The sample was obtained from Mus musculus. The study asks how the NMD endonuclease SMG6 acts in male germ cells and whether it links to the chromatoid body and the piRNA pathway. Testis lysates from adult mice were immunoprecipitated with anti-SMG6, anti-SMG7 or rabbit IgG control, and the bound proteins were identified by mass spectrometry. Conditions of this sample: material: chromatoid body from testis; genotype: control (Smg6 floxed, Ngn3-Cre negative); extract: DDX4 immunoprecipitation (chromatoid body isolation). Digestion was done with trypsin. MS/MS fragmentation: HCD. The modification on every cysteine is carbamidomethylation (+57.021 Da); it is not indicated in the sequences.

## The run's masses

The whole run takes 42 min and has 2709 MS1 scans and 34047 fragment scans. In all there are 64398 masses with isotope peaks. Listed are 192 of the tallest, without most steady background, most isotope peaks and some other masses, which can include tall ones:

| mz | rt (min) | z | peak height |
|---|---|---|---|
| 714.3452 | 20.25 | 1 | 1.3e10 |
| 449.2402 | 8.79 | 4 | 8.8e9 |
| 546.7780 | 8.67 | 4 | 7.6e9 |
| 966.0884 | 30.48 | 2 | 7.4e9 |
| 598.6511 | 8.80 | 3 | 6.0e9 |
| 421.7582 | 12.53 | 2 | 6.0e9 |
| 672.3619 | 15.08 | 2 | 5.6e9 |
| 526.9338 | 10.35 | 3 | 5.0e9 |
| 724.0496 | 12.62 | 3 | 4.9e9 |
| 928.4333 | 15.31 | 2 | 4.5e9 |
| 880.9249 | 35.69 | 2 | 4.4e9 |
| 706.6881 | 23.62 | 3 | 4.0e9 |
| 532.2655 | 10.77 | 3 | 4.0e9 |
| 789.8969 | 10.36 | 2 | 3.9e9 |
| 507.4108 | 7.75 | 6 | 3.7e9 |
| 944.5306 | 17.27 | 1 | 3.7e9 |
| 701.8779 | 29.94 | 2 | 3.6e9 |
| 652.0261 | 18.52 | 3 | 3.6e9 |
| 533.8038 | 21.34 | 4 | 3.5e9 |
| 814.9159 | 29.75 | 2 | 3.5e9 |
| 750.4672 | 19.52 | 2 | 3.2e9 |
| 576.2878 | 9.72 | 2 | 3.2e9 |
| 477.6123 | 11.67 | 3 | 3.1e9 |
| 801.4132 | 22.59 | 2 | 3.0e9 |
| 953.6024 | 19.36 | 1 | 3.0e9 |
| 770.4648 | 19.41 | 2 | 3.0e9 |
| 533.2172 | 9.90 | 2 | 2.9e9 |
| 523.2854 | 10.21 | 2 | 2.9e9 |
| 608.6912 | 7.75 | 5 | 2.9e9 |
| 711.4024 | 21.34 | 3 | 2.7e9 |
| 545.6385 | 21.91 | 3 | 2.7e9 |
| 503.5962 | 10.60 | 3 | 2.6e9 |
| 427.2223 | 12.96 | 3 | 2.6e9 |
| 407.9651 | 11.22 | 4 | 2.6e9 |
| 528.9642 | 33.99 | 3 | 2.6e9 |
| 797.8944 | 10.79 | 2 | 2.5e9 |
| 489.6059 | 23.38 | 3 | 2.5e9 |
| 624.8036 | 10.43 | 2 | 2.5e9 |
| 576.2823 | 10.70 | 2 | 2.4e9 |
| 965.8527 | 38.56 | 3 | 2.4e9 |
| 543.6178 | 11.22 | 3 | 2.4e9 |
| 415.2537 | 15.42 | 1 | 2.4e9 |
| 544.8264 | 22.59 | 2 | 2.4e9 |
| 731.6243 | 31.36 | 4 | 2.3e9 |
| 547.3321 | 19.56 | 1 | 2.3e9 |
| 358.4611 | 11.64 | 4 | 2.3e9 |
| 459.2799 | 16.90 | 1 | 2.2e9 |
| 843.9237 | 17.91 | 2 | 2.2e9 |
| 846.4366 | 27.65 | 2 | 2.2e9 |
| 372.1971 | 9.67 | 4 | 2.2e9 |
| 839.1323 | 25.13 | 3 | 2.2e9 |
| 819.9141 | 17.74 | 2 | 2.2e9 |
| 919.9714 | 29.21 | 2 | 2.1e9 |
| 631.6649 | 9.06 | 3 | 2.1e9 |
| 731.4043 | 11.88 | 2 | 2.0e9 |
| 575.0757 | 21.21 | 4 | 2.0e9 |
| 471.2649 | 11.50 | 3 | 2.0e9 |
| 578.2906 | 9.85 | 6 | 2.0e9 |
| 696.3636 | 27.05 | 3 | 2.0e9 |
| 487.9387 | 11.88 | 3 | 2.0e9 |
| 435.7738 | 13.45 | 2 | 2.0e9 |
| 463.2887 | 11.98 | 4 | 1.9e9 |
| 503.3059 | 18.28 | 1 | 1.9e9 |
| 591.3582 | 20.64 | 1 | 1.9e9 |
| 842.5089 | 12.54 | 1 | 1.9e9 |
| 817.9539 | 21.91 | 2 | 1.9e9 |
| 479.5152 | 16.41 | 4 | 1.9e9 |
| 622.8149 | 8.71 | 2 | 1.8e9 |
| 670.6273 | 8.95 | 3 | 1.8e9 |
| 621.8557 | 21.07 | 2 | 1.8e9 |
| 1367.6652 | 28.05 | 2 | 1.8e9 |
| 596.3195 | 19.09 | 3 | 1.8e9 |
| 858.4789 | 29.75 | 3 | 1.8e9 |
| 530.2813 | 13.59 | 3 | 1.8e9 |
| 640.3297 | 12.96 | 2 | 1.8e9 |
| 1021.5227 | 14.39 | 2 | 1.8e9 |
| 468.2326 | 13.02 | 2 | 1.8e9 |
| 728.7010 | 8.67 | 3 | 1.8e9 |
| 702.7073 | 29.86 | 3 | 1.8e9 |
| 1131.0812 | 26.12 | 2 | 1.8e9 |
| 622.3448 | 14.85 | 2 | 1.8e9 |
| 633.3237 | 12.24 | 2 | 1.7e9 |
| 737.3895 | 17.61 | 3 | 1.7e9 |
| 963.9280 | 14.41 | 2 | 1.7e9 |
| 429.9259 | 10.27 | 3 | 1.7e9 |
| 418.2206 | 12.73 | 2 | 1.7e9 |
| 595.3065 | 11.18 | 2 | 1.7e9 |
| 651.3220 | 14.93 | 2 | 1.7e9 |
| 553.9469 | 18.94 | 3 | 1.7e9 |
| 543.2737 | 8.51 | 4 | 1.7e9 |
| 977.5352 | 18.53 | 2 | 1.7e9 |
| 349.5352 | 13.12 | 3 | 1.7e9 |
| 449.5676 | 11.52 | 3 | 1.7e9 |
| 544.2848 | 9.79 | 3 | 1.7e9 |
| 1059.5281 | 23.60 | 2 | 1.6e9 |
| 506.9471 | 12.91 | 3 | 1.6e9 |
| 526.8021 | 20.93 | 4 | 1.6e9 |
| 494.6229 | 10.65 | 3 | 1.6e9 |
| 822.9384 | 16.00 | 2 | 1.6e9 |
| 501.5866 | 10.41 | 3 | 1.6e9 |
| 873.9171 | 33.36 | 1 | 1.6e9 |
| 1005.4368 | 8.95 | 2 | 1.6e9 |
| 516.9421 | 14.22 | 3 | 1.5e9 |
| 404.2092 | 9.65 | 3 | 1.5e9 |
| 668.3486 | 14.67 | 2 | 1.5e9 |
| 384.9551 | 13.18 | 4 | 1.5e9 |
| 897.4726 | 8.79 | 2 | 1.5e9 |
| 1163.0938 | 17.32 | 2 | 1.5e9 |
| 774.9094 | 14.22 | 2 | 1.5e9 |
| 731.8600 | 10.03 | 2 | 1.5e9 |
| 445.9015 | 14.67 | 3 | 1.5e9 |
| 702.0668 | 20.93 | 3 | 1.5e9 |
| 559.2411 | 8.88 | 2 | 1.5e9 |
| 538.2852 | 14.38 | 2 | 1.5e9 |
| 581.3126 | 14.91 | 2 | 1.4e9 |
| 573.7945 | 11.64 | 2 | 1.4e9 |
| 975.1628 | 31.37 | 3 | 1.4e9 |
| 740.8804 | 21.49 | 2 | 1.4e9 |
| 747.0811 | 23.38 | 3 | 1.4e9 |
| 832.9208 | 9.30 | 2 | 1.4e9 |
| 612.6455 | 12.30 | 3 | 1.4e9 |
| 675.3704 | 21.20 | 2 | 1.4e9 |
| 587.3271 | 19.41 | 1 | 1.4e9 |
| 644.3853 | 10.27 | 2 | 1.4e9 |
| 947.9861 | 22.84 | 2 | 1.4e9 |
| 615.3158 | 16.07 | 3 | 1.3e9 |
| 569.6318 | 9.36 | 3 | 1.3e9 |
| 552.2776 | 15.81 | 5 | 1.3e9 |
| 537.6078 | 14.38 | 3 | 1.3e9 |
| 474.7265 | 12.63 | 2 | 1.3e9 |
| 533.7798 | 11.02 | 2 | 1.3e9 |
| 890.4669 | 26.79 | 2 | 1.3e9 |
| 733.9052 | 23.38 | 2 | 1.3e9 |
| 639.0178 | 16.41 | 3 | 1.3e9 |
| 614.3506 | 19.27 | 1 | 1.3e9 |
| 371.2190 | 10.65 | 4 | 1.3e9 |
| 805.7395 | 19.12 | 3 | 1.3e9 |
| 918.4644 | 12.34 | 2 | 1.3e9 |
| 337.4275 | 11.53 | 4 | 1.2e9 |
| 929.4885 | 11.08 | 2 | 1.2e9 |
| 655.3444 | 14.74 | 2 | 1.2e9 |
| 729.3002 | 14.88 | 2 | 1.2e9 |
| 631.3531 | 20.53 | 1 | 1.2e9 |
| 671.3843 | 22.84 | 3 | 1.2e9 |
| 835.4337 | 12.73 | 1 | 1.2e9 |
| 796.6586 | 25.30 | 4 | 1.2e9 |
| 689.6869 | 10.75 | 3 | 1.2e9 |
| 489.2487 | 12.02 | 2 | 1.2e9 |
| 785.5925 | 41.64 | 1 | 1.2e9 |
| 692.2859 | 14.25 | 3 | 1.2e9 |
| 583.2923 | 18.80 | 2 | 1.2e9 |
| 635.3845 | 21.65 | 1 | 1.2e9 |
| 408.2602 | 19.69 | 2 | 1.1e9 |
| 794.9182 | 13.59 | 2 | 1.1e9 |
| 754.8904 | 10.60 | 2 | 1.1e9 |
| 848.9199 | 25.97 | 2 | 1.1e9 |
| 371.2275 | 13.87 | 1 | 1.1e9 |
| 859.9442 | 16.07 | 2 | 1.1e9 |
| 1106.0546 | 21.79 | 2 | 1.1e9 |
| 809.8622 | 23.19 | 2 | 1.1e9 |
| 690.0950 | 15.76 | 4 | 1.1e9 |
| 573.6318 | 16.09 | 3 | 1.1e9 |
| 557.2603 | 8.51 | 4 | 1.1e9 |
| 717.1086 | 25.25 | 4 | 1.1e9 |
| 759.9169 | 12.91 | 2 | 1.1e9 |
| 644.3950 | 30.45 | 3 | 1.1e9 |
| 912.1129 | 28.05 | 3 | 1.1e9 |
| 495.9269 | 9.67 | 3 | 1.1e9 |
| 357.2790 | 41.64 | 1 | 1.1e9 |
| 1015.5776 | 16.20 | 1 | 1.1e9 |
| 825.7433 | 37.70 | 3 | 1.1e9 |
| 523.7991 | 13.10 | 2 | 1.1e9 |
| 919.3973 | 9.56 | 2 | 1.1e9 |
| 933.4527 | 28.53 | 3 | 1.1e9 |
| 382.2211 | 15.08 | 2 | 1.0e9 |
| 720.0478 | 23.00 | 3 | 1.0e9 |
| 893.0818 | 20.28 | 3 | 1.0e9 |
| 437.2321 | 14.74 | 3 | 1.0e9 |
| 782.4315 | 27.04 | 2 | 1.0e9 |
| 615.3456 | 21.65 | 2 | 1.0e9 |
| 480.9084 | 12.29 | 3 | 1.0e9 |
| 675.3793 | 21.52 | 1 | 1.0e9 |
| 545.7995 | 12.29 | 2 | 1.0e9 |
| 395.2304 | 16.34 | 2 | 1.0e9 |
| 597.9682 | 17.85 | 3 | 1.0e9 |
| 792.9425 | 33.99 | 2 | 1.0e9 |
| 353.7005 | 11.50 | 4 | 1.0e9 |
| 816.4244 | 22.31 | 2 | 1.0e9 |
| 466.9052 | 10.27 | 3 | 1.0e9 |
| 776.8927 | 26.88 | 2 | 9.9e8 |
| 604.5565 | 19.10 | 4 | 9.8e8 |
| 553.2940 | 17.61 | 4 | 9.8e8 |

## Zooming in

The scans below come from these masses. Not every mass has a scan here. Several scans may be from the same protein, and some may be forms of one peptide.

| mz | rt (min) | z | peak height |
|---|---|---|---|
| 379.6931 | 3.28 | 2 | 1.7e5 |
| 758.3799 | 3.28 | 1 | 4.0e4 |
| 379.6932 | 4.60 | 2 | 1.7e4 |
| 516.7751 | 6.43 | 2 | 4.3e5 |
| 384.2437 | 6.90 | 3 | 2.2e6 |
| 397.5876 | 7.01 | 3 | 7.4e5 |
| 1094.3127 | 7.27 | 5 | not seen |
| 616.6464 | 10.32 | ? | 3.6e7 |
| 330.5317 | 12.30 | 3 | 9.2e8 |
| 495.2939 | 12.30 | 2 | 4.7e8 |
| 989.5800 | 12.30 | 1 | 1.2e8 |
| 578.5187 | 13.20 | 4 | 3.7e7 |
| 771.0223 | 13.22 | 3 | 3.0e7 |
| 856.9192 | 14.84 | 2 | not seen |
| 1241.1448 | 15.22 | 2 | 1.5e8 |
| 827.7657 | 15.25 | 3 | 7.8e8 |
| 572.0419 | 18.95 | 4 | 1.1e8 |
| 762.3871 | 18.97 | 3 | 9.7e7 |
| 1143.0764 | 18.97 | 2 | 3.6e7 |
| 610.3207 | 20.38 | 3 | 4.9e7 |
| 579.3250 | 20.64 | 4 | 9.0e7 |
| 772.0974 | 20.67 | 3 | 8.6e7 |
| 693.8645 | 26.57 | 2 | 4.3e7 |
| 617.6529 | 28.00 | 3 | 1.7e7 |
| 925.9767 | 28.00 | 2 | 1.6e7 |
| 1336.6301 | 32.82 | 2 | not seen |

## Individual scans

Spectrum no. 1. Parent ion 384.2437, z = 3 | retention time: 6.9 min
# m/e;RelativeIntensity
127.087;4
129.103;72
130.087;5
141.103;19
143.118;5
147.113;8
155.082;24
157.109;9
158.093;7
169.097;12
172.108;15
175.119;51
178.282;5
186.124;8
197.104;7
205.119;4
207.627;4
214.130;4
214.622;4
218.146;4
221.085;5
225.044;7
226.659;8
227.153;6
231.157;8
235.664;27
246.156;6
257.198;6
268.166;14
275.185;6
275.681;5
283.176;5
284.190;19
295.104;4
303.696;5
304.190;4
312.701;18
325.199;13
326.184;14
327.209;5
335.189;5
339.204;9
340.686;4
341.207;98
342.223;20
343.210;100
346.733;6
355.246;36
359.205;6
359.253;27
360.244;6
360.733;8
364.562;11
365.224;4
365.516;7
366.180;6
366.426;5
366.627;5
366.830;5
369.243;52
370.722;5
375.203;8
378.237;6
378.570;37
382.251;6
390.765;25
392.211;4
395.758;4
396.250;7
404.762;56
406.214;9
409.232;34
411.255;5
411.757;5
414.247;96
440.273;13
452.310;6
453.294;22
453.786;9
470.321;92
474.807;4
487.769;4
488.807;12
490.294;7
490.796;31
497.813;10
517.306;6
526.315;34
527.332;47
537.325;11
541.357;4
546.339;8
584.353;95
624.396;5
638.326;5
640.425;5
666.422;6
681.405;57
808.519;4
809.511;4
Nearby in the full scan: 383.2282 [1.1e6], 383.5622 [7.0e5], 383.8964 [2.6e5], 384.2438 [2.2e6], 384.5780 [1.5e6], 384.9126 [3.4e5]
Candidates:
1. RGKKPGLAPAR | very high, 99%
Source protein: Histone H1t (H1-6, Q07133)
Assignments: {"127.087": "internal PG-CO", "141.103": "internal AP-CO", "155.082": "internal PG", "157.109": "y1-H2O", "158.093": "y1-NH3", "169.097": "internal AP", "172.108": "y3++", "175.119": "y1", "186.124": "internal GK", "197.104": "b2-NH3", "207.627": "y4++", "214.130": "b2", "226.659": "b4-H2O++", "227.153": "b4-NH3++", "235.664": "b4++", "246.156": "y2", "257.198": "internal KK", "268.166": "internal PGL", "275.185": "b5-H2O++", "275.681": "b5-NH3++", "283.176": "internal KPG", "284.190": "b5++", "303.696": "b6-H2O++", "304.190": "b6-NH3++", "312.701": "b6++", "325.199": "b3-NH3", "326.184": "y3-NH3", "339.204": "internal PGLA", "341.207": "y7++", "342.223": "b3", "343.210": "y3", "360.733": "b7-NH3++", "369.243": "b7++", "378.237": "parent-H2O+++", "378.570": "parent-NH3+++", "395.758": "b8-H2O++", "396.250": "b8-NH3++", "404.762": "b8++", "414.247": "y4", "452.310": "b4-H2O", "470.321": "b4", "488.807": "b10++", "497.813": "y10++", "527.332": "y5", "584.353": "y6", "624.396": "b6", "681.405": "y7", "808.519": "b8"}

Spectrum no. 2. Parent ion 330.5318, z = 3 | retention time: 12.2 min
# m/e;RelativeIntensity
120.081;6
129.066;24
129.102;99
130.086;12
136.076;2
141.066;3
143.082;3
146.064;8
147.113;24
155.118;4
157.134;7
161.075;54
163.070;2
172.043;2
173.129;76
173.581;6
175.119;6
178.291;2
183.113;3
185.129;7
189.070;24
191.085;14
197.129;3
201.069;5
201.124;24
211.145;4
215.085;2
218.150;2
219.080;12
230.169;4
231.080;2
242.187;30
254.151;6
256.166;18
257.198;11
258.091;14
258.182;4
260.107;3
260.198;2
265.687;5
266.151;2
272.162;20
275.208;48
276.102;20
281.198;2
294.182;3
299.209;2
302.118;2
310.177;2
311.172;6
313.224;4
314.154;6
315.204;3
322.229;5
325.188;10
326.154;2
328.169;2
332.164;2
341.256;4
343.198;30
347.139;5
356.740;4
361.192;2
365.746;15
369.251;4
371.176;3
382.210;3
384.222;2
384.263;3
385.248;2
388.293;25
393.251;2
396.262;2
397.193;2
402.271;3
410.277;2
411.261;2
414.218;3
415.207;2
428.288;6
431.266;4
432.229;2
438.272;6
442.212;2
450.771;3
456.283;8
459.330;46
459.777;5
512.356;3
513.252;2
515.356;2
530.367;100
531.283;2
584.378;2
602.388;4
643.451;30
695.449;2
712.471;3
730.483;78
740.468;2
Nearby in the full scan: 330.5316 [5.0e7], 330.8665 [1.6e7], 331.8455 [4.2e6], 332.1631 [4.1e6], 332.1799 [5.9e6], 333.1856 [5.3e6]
Candidates:
1. AGMSLAALKK | very high, 99%
Source protein: Histone H1t (H1-6, Q07133)
Assignments: {"129.066": "b2", "129.102": "y1-H2O", "130.086": "y1-NH3", "143.082": "internal AA", "147.113": "y1", "157.134": "internal LA-CO", "161.075": "internal GM-CO", "173.129": "internal SL-CO", "183.113": "internal SL-H2O", "185.129": "internal LA", "189.070": "internal GM", "191.085": "internal MS-CO", "201.069": "internal MS-H2O", "201.124": "internal SL", "219.080": "internal MS", "230.169": "y4++", "242.187": "internal LK", "254.151": "internal SLA-H2O", "256.166": "internal LAA", "257.198": "y2-H2O", "258.091": "internal GMS-H2O", "258.182": "y2-NH3", "260.107": "b3", "265.687": "y5++", "272.162": "internal SLA", "275.208": "y2", "276.102": "internal GMS", "313.224": "internal ALK", "314.154": "internal MSL-H2O", "322.229": "y6++", "332.164": "internal MSL", "343.198": "internal SLAA", "347.139": "b4", "356.740": "y7-H2O++", "365.746": "y7++", "369.251": "internal LAAL", "384.263": "internal AALK", "388.293": "y3", "431.266": "y8++", "442.212": "b5-H2O", "450.771": "y9-H2O++", "459.330": "y4", "459.777": "y9++", "513.252": "b6-H2O", "530.367": "y5", "643.451": "y6", "712.471": "y7-H2O", "730.483": "y7"}

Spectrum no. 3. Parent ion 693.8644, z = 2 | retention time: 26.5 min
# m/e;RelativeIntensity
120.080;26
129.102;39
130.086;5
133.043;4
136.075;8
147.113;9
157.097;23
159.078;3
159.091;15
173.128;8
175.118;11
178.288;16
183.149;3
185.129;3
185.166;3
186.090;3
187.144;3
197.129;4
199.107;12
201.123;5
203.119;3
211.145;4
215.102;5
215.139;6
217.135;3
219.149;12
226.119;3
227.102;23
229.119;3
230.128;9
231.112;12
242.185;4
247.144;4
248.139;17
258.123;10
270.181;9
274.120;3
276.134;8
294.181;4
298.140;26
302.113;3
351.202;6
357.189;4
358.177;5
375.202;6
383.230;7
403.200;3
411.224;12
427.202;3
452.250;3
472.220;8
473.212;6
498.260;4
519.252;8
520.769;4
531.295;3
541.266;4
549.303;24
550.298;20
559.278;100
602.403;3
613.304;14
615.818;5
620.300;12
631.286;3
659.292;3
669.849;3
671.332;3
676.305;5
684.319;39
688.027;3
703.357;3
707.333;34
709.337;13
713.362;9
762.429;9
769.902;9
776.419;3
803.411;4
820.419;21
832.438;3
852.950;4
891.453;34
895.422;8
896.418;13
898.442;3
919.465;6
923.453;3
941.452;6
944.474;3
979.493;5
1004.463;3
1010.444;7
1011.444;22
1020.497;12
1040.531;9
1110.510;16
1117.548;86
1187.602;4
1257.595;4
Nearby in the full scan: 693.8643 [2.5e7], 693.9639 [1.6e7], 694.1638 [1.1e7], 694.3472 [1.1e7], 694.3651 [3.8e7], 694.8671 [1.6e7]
Candidates:
1. [+43.0058]-LIPEALSTSQER | moderate, 80%
2. something unlisted | very low, 20%
Source protein: Histone H1t (H1-6, Q07133), if the peptide is right
Assignments: {"129.102": "a1", "157.097": "b1", "173.128": "internal LS-CO", "175.118": "y1", "183.149": "internal IP-CO", "185.129": "internal AL", "199.107": "internal PE-CO", "201.123": "internal LS", "211.145": "internal IP", "227.102": "internal PE", "242.185": "a2", "270.181": "b2", "298.140": "internal PEA", "411.224": "internal IPEA", "519.252": "y4", "549.303": "b5-H2O", "559.278": "y10++", "615.818": "y11++", "620.300": "y5", "707.333": "y6", "820.419": "y7", "891.453": "y8", "1020.497": "y9", "1117.548": "y10"}

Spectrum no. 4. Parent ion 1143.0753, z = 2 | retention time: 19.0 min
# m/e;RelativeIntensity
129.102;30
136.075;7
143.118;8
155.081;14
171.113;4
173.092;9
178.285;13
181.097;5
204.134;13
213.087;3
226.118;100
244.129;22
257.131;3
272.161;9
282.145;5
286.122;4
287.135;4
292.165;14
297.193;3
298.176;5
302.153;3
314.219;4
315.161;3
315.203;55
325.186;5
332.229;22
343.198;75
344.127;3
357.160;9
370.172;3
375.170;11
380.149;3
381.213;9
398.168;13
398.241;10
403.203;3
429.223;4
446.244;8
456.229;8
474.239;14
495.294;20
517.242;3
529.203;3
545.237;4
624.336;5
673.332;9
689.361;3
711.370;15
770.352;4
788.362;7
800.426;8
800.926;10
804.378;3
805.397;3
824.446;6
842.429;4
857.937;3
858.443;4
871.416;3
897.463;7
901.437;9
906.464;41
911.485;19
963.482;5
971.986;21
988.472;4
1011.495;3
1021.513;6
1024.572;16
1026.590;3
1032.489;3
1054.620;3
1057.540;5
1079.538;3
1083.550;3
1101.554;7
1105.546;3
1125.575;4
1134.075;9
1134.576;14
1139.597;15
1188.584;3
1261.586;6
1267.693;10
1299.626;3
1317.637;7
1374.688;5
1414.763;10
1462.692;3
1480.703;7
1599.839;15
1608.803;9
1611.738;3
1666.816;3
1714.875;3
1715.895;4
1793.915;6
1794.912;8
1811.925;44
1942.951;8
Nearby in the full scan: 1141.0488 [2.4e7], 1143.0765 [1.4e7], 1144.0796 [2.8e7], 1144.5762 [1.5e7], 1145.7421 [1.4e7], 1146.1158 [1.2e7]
Candidates:
1. ATAVMPDGQFKDISLSEYKGK | very high, 99%
Source protein: Peroxiredoxin-1 (Prdx1, P35700)
Assignments: {"129.102": "y1-H2O", "136.075": "imm. Y", "143.118": "internal AV-CO", "155.081": "b2-H2O", "171.113": "internal AV", "173.092": "b2", "204.134": "y2", "213.087": "internal PD", "226.118": "b3-H2O", "244.129": "b3", "272.161": "internal TAV", "292.165": "internal YK", "302.153": "internal AVM", "314.219": "y3-H2O", "315.203": "y3-NH3", "325.186": "b4-H2O", "332.229": "y3", "343.198": "b4", "344.127": "internal MPD", "380.149": "internal SEY", "398.168": "internal PDGQ", "403.203": "internal TAVM", "446.244": "a5", "456.229": "b5-H2O", "474.239": "b5", "495.294": "y4", "545.237": "internal PDGQF", "624.336": "y5", "673.332": "internal PDGQFK", "711.370": "y6", "800.426": "y14++", "800.926": "y14++ isotope", "824.446": "y7", "857.937": "y15++", "858.443": "y15++ isotope", "897.463": "y16-H2O++", "906.464": "y16++", "911.485": "y8", "963.482": "y17-NH3++", "971.986": "y17++", "1021.513": "y18++", "1024.572": "y9", "1134.075": "parent-H2O++", "1134.576": "parent-NH3++", "1139.597": "y10", "1261.586": "b12", "1267.693": "y11", "1374.688": "b13", "1414.763": "y12", "1599.839": "y14", "1714.875": "y15", "1793.915": "y16-H2O", "1794.912": "y16-NH3", "1811.925": "y16", "1942.951": "y17"}

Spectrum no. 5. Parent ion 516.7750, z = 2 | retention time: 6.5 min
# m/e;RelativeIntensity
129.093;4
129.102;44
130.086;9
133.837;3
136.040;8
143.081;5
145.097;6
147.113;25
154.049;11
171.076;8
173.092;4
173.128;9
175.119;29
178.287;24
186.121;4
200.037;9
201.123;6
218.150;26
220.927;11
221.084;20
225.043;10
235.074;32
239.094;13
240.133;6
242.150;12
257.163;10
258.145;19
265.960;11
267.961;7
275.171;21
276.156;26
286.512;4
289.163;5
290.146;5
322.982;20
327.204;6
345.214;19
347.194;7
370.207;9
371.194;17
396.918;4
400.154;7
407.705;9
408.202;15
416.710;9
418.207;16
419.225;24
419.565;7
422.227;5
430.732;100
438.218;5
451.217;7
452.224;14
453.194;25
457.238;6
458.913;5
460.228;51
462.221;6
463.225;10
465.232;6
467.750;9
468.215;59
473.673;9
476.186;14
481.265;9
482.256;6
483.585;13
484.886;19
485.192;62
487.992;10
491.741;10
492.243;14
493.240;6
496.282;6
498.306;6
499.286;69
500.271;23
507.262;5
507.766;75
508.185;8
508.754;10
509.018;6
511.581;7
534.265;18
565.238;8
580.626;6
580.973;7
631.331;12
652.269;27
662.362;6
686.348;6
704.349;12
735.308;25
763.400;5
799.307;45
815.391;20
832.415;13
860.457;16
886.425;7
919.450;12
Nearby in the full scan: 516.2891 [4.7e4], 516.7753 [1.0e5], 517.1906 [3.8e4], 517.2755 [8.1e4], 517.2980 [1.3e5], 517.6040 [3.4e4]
Candidates:
1. ATPTKASGSGR | very high, 99%
Source protein: Histone H1t (H1-6, Q07133)
Assignments: {"145.097": "a2", "173.092": "b2", "175.119": "y1", "242.150": "a3", "327.204": "internal PTK", "371.194": "b4", "430.732": "y9++", "463.225": "y5", "482.256": "b5-NH3", "499.286": "b5", "507.766": "parent-H2O++", "534.265": "y6", "662.362": "y7", "763.400": "y8", "860.457": "y9"}

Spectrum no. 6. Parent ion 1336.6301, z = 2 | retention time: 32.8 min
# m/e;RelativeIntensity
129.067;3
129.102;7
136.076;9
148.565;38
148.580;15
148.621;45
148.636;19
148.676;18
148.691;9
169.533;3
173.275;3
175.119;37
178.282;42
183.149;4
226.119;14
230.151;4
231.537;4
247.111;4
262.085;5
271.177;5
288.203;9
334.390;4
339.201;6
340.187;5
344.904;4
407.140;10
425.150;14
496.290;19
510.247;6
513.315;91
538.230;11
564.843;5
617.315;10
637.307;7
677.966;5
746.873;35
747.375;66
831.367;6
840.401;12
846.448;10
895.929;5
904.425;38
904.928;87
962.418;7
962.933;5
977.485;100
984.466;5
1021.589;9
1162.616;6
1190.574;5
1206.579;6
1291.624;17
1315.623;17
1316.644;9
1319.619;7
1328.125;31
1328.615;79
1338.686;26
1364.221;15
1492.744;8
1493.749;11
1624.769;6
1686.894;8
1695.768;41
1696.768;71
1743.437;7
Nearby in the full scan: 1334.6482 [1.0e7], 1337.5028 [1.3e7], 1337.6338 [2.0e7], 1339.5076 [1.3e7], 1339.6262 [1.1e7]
Candidates:
1. CTYLVLDEADRMLDMGFEPQIR | very high, 99%
Source protein: Probable ATP-dependent RNA helicase DDX17 (Ddx17, Q501J6)
Assignments: {"136.076": "imm. Y", "175.119": "y1", "262.085": "b2", "271.177": "y2-NH3", "288.203": "y2", "339.201": "internal PQI", "407.140": "b3-H2O", "425.150": "b3", "496.290": "y4-NH3", "513.315": "y4", "538.230": "b4", "637.307": "b5", "746.873": "y12++", "846.448": "y7", "904.425": "y15++", "977.485": "y8", "1328.125": "parent-NH3++", "1492.744": "y12", "1493.749": "y12 isotope", "1695.768": "b14", "1696.768": "b14 isotope"}

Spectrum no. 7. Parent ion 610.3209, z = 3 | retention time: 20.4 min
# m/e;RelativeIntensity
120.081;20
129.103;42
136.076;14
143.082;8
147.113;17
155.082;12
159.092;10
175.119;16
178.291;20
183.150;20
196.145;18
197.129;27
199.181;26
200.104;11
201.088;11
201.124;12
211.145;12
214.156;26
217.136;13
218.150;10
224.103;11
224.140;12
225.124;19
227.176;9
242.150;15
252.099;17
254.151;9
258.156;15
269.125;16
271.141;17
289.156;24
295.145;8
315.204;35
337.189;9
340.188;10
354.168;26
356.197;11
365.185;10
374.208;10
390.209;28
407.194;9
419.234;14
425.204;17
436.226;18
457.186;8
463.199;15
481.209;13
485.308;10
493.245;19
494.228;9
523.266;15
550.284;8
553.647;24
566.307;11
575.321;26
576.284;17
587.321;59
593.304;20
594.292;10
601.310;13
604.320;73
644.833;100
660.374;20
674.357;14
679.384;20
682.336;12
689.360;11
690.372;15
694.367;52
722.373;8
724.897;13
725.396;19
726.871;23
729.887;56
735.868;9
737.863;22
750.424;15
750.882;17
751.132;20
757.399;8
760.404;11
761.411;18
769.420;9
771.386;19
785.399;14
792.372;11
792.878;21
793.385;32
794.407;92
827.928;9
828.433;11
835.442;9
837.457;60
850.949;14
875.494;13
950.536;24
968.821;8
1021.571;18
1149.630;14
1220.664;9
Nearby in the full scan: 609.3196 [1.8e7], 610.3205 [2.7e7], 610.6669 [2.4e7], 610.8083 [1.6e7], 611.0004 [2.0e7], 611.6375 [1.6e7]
Candidates:
1. QLEAVDSGLAALRDTNR | very high, 99%
Source protein: Structural maintenance of chromosomes protein 5 (Smc5, Q8CG46)
Assignments: {"175.119": "y1", "214.156": "a2", "224.140": "b2-H2O", "225.124": "b2-NH3", "242.150": "b2", "354.168": "b3-NH3", "390.209": "y3", "425.204": "b4-NH3", "587.321": "y11++", "604.320": "parent-H2O+++", "644.833": "y12++", "694.367": "y13++", "729.887": "y14++", "757.399": "y6-NH3", "785.399": "y15-H2O++", "794.407": "y15++", "827.928": "b16++", "828.433": "y7-NH3", "850.949": "y16++"}

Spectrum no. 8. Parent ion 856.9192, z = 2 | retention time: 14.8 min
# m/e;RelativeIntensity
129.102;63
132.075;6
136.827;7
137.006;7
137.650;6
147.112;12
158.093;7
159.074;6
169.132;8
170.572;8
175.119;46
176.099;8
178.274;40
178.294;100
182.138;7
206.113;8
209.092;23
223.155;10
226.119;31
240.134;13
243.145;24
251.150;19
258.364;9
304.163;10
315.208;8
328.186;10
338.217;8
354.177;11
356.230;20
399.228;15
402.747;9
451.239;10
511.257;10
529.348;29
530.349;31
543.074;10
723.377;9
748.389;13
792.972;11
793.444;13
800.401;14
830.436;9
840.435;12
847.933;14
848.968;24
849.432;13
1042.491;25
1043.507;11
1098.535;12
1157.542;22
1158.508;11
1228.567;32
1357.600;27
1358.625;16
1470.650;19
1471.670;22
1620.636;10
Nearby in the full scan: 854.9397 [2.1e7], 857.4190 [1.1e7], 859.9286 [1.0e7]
Candidates:
1. NKLEADYMASSSQLR | very high, 99%
Source protein: Structural maintenance of chromosomes protein 5 (Smc5, Q8CG46)
Assignments: {"158.093": "y1-NH3", "175.119": "y1", "226.119": "b2-NH3", "243.145": "b2", "338.217": "b3-H2O", "356.230": "b3", "399.228": "y3-NH3", "748.389": "y7", "1042.491": "y9", "1157.542": "y10", "1228.567": "y11", "1357.600": "y12"}

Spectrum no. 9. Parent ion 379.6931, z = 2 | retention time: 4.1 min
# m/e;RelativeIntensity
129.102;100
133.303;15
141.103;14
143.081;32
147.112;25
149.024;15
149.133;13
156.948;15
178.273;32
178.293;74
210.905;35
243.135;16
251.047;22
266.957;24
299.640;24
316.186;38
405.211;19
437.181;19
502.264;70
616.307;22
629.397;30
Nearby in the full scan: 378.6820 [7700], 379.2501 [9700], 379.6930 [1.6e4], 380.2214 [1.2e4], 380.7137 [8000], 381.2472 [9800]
Candidates:
1. AANPNSGK | very high, 99%
Source protein: Histone H1t (H1-6, Q07133)
Assignments: {"129.102": "y1-H2O", "143.081": "b2", "147.112": "y1", "405.211": "y4", "502.264": "y5", "616.307": "y6"}

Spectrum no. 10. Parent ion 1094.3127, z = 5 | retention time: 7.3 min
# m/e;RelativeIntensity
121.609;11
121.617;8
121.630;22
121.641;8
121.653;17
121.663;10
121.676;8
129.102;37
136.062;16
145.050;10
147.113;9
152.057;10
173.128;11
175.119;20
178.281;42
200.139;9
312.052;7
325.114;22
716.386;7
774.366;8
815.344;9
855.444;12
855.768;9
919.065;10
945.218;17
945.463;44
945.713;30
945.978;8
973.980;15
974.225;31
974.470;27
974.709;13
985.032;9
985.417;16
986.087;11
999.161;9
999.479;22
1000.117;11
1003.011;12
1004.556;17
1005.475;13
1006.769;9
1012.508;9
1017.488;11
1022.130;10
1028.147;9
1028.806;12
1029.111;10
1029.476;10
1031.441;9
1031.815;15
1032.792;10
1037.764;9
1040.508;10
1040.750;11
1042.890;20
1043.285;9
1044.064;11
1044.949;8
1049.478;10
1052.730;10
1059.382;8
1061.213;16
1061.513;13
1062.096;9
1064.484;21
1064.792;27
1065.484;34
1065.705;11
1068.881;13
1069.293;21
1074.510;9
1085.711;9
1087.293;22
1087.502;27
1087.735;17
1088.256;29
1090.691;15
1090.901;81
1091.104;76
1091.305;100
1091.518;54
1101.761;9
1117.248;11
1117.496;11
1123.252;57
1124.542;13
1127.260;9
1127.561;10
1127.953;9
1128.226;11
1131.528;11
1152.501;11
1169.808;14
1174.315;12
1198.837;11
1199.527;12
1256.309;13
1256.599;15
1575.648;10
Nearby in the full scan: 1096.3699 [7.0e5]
Candidates: not identified

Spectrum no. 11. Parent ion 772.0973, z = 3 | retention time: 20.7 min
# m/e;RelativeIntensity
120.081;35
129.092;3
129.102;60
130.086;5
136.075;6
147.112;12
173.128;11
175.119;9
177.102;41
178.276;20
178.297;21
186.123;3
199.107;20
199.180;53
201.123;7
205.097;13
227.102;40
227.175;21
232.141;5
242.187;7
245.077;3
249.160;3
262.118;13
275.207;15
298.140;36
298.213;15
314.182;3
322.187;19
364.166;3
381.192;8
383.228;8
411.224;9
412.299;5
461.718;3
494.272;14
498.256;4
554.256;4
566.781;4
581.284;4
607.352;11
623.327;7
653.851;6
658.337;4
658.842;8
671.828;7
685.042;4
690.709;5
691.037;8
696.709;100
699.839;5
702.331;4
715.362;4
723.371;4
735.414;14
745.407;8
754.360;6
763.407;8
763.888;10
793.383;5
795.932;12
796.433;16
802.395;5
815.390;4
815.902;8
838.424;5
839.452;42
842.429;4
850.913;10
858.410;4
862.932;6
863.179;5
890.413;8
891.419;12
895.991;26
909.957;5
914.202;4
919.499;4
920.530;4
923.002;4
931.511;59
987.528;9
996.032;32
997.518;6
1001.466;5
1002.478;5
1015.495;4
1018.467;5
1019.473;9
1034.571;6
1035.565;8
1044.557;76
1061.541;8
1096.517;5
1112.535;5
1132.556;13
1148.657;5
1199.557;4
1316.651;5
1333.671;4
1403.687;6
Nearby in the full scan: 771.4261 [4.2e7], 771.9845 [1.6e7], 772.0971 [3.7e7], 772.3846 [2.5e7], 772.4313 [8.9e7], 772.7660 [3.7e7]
Candidates:
1. LIPEALSTSQERAGMSLAALKK | high, 90%
Source protein: Histone H1t (H1-6, Q07133)
Assignments: {"129.102": "y1-H2O", "130.086": "y1-NH3", "147.112": "y1", "199.180": "a2", "227.175": "b2", "275.207": "y2", "298.140": "internal PEA", "411.224": "internal IPEA", "498.256": "internal PEALS", "696.709": "y20+++", "745.407": "y14++", "795.932": "y15++", "796.433": "y15++ isotope", "839.452": "y16++", "895.991": "y17++", "923.002": "y18-NH3++", "931.511": "y18++", "996.032": "y19++", "1044.557": "y20++"}

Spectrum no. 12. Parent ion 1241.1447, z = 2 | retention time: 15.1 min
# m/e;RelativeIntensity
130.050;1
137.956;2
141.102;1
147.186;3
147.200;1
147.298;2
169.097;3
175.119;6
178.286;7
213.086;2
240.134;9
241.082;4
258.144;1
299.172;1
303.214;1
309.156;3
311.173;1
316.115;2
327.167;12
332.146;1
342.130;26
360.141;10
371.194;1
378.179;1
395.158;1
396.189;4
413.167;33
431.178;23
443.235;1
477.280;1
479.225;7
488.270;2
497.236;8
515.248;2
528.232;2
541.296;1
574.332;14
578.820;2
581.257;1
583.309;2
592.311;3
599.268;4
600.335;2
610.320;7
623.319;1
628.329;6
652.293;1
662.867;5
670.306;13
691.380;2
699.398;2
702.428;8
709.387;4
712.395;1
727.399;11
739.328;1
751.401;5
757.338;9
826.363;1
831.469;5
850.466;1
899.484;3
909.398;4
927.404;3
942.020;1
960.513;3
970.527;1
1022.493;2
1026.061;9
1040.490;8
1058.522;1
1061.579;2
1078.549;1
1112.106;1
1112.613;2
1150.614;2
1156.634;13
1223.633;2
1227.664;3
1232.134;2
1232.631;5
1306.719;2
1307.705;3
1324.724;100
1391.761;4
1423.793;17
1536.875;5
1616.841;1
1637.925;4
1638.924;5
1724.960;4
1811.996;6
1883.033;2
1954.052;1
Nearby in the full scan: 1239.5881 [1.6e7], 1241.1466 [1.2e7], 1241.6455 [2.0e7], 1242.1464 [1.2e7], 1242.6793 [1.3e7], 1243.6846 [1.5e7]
Candidates:
1. [+42.0106]-SETAPAASSTLVPAPVEEKPSSKR | very high, 99%
Source protein: a variant or close relative of Histone H1t (H1-6, Q07133)
Assignments: {"130.050": "b1", "141.102": "internal AP-CO", "169.097": "internal AP", "175.119": "y1", "240.134": "internal APA", "241.082": "b2-H2O", "258.144": "internal EK", "303.214": "y2", "311.173": "internal APAA", "327.167": "internal PAAS", "332.146": "a3", "342.130": "b3-H2O", "360.141": "b3", "413.167": "b4-H2O", "431.178": "b4", "477.280": "y4", "515.248": "internal PAASST", "528.232": "b5", "574.332": "y5", "581.257": "b6-H2O", "583.309": "internal PVEEK", "599.268": "b6", "652.293": "b7-H2O", "662.867": "y12++", "670.306": "b7", "702.428": "y6", "712.395": "y13++", "739.328": "b8-H2O", "757.338": "b8", "826.363": "b9-H2O", "831.469": "y7", "927.404": "b10-H2O", "942.020": "y18++", "960.513": "y8", "1026.061": "y20++", "1040.490": "b11-H2O", "1061.579": "y21++", "1112.106": "y22++", "1112.613": "y22++ isotope", "1156.634": "y10", "1227.664": "y11", "1232.134": "parent-H2O++", "1232.631": "parent-NH3++", "1306.719": "y12-H2O", "1307.705": "y12-NH3", "1324.724": "y12", "1423.793": "y13", "1536.875": "y14", "1637.925": "y15", "1638.924": "y15 isotope", "1724.960": "y16", "1811.996": "y17", "1883.033": "y18", "1954.052": "y19"}

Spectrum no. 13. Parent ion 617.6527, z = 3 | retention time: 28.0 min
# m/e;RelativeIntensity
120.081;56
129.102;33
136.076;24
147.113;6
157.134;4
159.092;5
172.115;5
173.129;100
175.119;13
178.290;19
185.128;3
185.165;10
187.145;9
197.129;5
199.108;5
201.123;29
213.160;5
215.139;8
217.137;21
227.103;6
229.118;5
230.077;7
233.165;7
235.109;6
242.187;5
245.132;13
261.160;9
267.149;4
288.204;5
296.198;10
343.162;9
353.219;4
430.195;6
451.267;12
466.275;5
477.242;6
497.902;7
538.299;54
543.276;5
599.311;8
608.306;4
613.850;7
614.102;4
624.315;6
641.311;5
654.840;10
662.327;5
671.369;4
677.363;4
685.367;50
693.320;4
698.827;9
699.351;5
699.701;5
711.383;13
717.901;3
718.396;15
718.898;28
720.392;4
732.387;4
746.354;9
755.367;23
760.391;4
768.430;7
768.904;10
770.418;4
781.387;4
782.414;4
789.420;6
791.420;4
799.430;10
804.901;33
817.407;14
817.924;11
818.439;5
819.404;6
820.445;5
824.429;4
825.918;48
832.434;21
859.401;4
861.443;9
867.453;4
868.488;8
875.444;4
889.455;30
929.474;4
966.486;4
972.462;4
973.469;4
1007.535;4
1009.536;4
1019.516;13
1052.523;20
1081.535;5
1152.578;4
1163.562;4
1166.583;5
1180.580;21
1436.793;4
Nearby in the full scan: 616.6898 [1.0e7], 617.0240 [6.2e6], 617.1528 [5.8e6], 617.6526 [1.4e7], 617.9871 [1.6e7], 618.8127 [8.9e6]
Candidates:
1. SLNDLKQYGFFSYLR | very high, 99%
Source protein: Structural maintenance of chromosomes protein 5 (Smc5, Q8CG46)
Assignments: {"120.081": "imm. F", "136.076": "imm. Y", "173.129": "a2", "175.119": "y1", "201.123": "b2", "229.118": "internal DL", "230.077": "internal ND", "235.109": "internal FS", "242.187": "internal LK", "288.204": "y2", "343.162": "internal LND", "430.195": "b4", "451.267": "y3", "477.242": "internal KQYG", "538.299": "y4", "543.276": "b5", "654.840": "y10++", "671.369": "b6", "685.367": "y5", "711.383": "y11++", "768.904": "y12++", "799.430": "b7", "817.407": "y13-NH3++", "825.918": "y13++", "832.434": "y6", "889.455": "y7", "1019.516": "b9", "1052.523": "y8", "1163.562": "y9-NH3", "1166.583": "b10", "1180.580": "y9"}

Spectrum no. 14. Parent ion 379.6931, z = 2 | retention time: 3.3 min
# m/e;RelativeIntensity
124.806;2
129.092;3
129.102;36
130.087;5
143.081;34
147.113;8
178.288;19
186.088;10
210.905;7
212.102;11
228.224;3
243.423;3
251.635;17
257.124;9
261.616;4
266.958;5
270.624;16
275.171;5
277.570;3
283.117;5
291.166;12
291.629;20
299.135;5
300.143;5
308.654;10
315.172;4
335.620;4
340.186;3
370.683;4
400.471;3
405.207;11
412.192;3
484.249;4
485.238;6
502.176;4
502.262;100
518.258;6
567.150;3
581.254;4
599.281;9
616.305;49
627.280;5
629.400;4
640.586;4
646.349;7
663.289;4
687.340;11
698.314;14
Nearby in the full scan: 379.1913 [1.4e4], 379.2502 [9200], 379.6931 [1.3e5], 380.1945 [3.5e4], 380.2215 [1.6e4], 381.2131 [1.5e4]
The same precursor as scan 9. Recurring here: scan 9's b2, y1, y4, y5 and y6.
Candidates:
1. AANPNSGK | very high, 99%
Source protein: Histone H1t (H1-6, Q07133)
Assignments: {"129.102": "y1-H2O", "130.087": "y1-NH3", "143.081": "b2", "147.113": "y1", "186.088": "internal AN", "212.102": "internal NP", "251.635": "y5++", "257.124": "b3", "291.166": "y3", "299.135": "internal PNS", "300.143": "y6-NH3++", "308.654": "y6++", "370.683": "parent-H2O++", "405.207": "y4", "484.249": "y5-H2O", "485.238": "y5-NH3", "502.262": "y5", "599.281": "y6-NH3", "616.305": "y6", "687.340": "y7"}

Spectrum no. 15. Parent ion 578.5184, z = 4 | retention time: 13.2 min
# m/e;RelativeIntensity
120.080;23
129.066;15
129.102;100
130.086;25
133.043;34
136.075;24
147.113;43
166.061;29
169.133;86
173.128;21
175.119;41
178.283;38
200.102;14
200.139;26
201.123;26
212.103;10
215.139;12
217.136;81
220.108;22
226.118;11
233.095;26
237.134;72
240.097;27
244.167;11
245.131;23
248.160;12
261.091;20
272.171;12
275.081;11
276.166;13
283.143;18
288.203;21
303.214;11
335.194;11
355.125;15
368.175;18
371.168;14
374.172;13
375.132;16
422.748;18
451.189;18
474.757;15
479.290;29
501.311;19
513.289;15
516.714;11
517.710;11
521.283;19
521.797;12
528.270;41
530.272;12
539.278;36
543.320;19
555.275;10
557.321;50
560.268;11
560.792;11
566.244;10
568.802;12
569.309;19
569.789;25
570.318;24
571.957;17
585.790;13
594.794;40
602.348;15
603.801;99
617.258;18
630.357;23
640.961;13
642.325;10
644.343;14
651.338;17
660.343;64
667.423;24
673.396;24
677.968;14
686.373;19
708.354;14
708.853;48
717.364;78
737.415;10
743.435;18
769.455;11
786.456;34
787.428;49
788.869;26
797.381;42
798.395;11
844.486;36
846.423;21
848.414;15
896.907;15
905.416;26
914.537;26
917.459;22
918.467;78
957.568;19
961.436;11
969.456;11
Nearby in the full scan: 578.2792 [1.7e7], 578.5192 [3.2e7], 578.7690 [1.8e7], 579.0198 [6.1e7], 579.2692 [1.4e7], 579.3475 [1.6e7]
Candidates:
1. LMEQDTCNLEEEERKASTK | very high, 99%
Source protein: Structural maintenance of chromosomes protein 5 (Smc5, Q8CG46)
Assignments: {"129.102": "y1-H2O", "130.086": "y1-NH3", "133.043": "imm. C(cam)", "147.113": "y1", "217.136": "a2", "245.131": "b2", "248.160": "y2", "335.194": "y3", "374.172": "b3", "474.757": "y8++", "530.272": "y9-H2O++", "539.278": "y9++", "594.794": "y10-H2O++", "603.801": "y10++", "617.258": "b5", "651.338": "y11-H2O++", "660.343": "y11++", "673.396": "y6-NH3", "708.354": "y12-H2O++", "708.853": "y12-NH3++", "717.364": "y12++", "788.869": "y13-NH3++", "797.381": "y13++", "896.907": "y15-NH3++", "905.416": "y15++", "969.456": "y16++"}
Further peaks fit a co-eluting peptide: SLLTIEKTPR, charge 2, m/z 579.35; its peaks: y1 175.119, b2 201.123, y2 272.171, y4 501.311, y5 630.357, y6 743.435, y7 844.486, y8 957.568

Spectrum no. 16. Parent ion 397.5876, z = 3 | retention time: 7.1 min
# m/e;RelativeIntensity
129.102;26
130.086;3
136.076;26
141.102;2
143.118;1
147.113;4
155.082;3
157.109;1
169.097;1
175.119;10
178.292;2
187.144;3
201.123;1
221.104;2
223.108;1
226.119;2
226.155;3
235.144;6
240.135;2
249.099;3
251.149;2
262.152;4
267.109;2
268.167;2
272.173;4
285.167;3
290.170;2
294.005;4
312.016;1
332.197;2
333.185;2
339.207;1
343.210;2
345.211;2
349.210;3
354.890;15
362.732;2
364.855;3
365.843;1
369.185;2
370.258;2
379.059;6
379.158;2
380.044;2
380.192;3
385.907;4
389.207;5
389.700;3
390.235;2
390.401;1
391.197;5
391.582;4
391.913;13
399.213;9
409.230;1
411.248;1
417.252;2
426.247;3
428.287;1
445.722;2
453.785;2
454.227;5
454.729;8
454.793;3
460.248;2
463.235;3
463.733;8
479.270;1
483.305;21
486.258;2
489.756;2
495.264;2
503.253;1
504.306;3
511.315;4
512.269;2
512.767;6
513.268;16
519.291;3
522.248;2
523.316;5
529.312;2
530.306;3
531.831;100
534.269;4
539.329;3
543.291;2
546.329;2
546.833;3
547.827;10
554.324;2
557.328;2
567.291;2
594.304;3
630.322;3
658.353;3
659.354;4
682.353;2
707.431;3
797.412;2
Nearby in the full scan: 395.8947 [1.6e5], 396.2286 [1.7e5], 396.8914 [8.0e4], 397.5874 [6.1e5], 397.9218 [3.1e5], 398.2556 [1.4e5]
Candidates:
1. KPGLAPARKPR | very high, 99%
Source protein: Histone H1t (H1-6, Q07133)
Assignments: {"157.109": "y1-H2O", "175.119": "y1", "226.155": "b2", "240.135": "internal APA", "268.167": "internal PGL", "272.173": "y2", "354.890": "y10+++", "362.732": "y6++", "391.582": "parent-H2O+++", "391.913": "parent-NH3+++", "454.793": "y8++", "483.305": "y9++", "523.316": "y10-NH3++", "531.831": "y10++", "707.431": "y6-NH3"}

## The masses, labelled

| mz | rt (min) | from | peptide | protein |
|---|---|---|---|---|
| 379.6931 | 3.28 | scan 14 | AANPNSGK | H1-6 |
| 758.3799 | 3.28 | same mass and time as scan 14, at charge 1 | AANPNSGK | H1-6 |
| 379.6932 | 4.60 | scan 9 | AANPNSGK | H1-6 |
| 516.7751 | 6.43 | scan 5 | ATPTKASGSGR | H1-6 |
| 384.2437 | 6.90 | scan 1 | RGKKPGLAPAR | H1-6 |
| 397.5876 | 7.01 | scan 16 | KPGLAPARKPR | H1-6 |
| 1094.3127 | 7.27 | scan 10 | not assigned | - |
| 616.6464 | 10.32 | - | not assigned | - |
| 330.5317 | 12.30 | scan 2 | AGMSLAALKK | H1-6 |
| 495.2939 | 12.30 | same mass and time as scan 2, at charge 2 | AGMSLAALKK | H1-6 |
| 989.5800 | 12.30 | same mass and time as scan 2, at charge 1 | AGMSLAALKK | H1-6 |
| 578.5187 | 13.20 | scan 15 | LMEQDTCNLEEEERKASTK | Smc5 |
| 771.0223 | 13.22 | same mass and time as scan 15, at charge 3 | LMEQDTCNLEEEERKASTK | Smc5 |
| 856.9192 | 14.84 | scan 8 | NKLEADYMASSSQLR | Smc5 |
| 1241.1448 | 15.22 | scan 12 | [+42.0106]-SETAPAASSTLVPAPVEEKPSSKR | a variant or close relative of H1-6 |
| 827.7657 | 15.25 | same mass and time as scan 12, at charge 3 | [+42.0106]-SETAPAASSTLVPAPVEEKPSSKR | a variant or close relative of H1-6 |
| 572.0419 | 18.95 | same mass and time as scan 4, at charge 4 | ATAVMPDGQFKDISLSEYKGK | Prdx1 |
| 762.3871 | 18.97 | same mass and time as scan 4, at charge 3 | ATAVMPDGQFKDISLSEYKGK | Prdx1 |
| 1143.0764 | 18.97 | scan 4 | ATAVMPDGQFKDISLSEYKGK | Prdx1 |
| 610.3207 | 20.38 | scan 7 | QLEAVDSGLAALRDTNR | Smc5 |
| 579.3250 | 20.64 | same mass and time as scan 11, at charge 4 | LIPEALSTSQERAGMSLAALKK | H1-6 |
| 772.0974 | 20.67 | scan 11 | LIPEALSTSQERAGMSLAALKK | H1-6 |
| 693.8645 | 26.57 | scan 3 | [+43.0058]-LIPEALSTSQER (uncertain) | H1-6, if the peptide is right |
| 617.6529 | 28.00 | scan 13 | SLNDLKQYGFFSYLR | Smc5 |
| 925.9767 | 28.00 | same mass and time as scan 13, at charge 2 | SLNDLKQYGFFSYLR | Smc5 |
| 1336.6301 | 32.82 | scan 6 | CTYLVLDEADRMLDMGFEPQIR | Ddx17 |

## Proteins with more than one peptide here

- Scans 1, 2, 5, 9, 11, 12, 14 and 16: 7 peptides of Histone H1t (H1-6, Q07133) or of its close relatives. Scan 3 may belong here too.
- Scans 7, 8, 13 and 15: 4 peptides of Structural maintenance of chromosomes protein 5 (Smc5, Q8CG46). These scans cover residues 553-567, 665-681, 720-738 and 782-796 of its 1101 residues.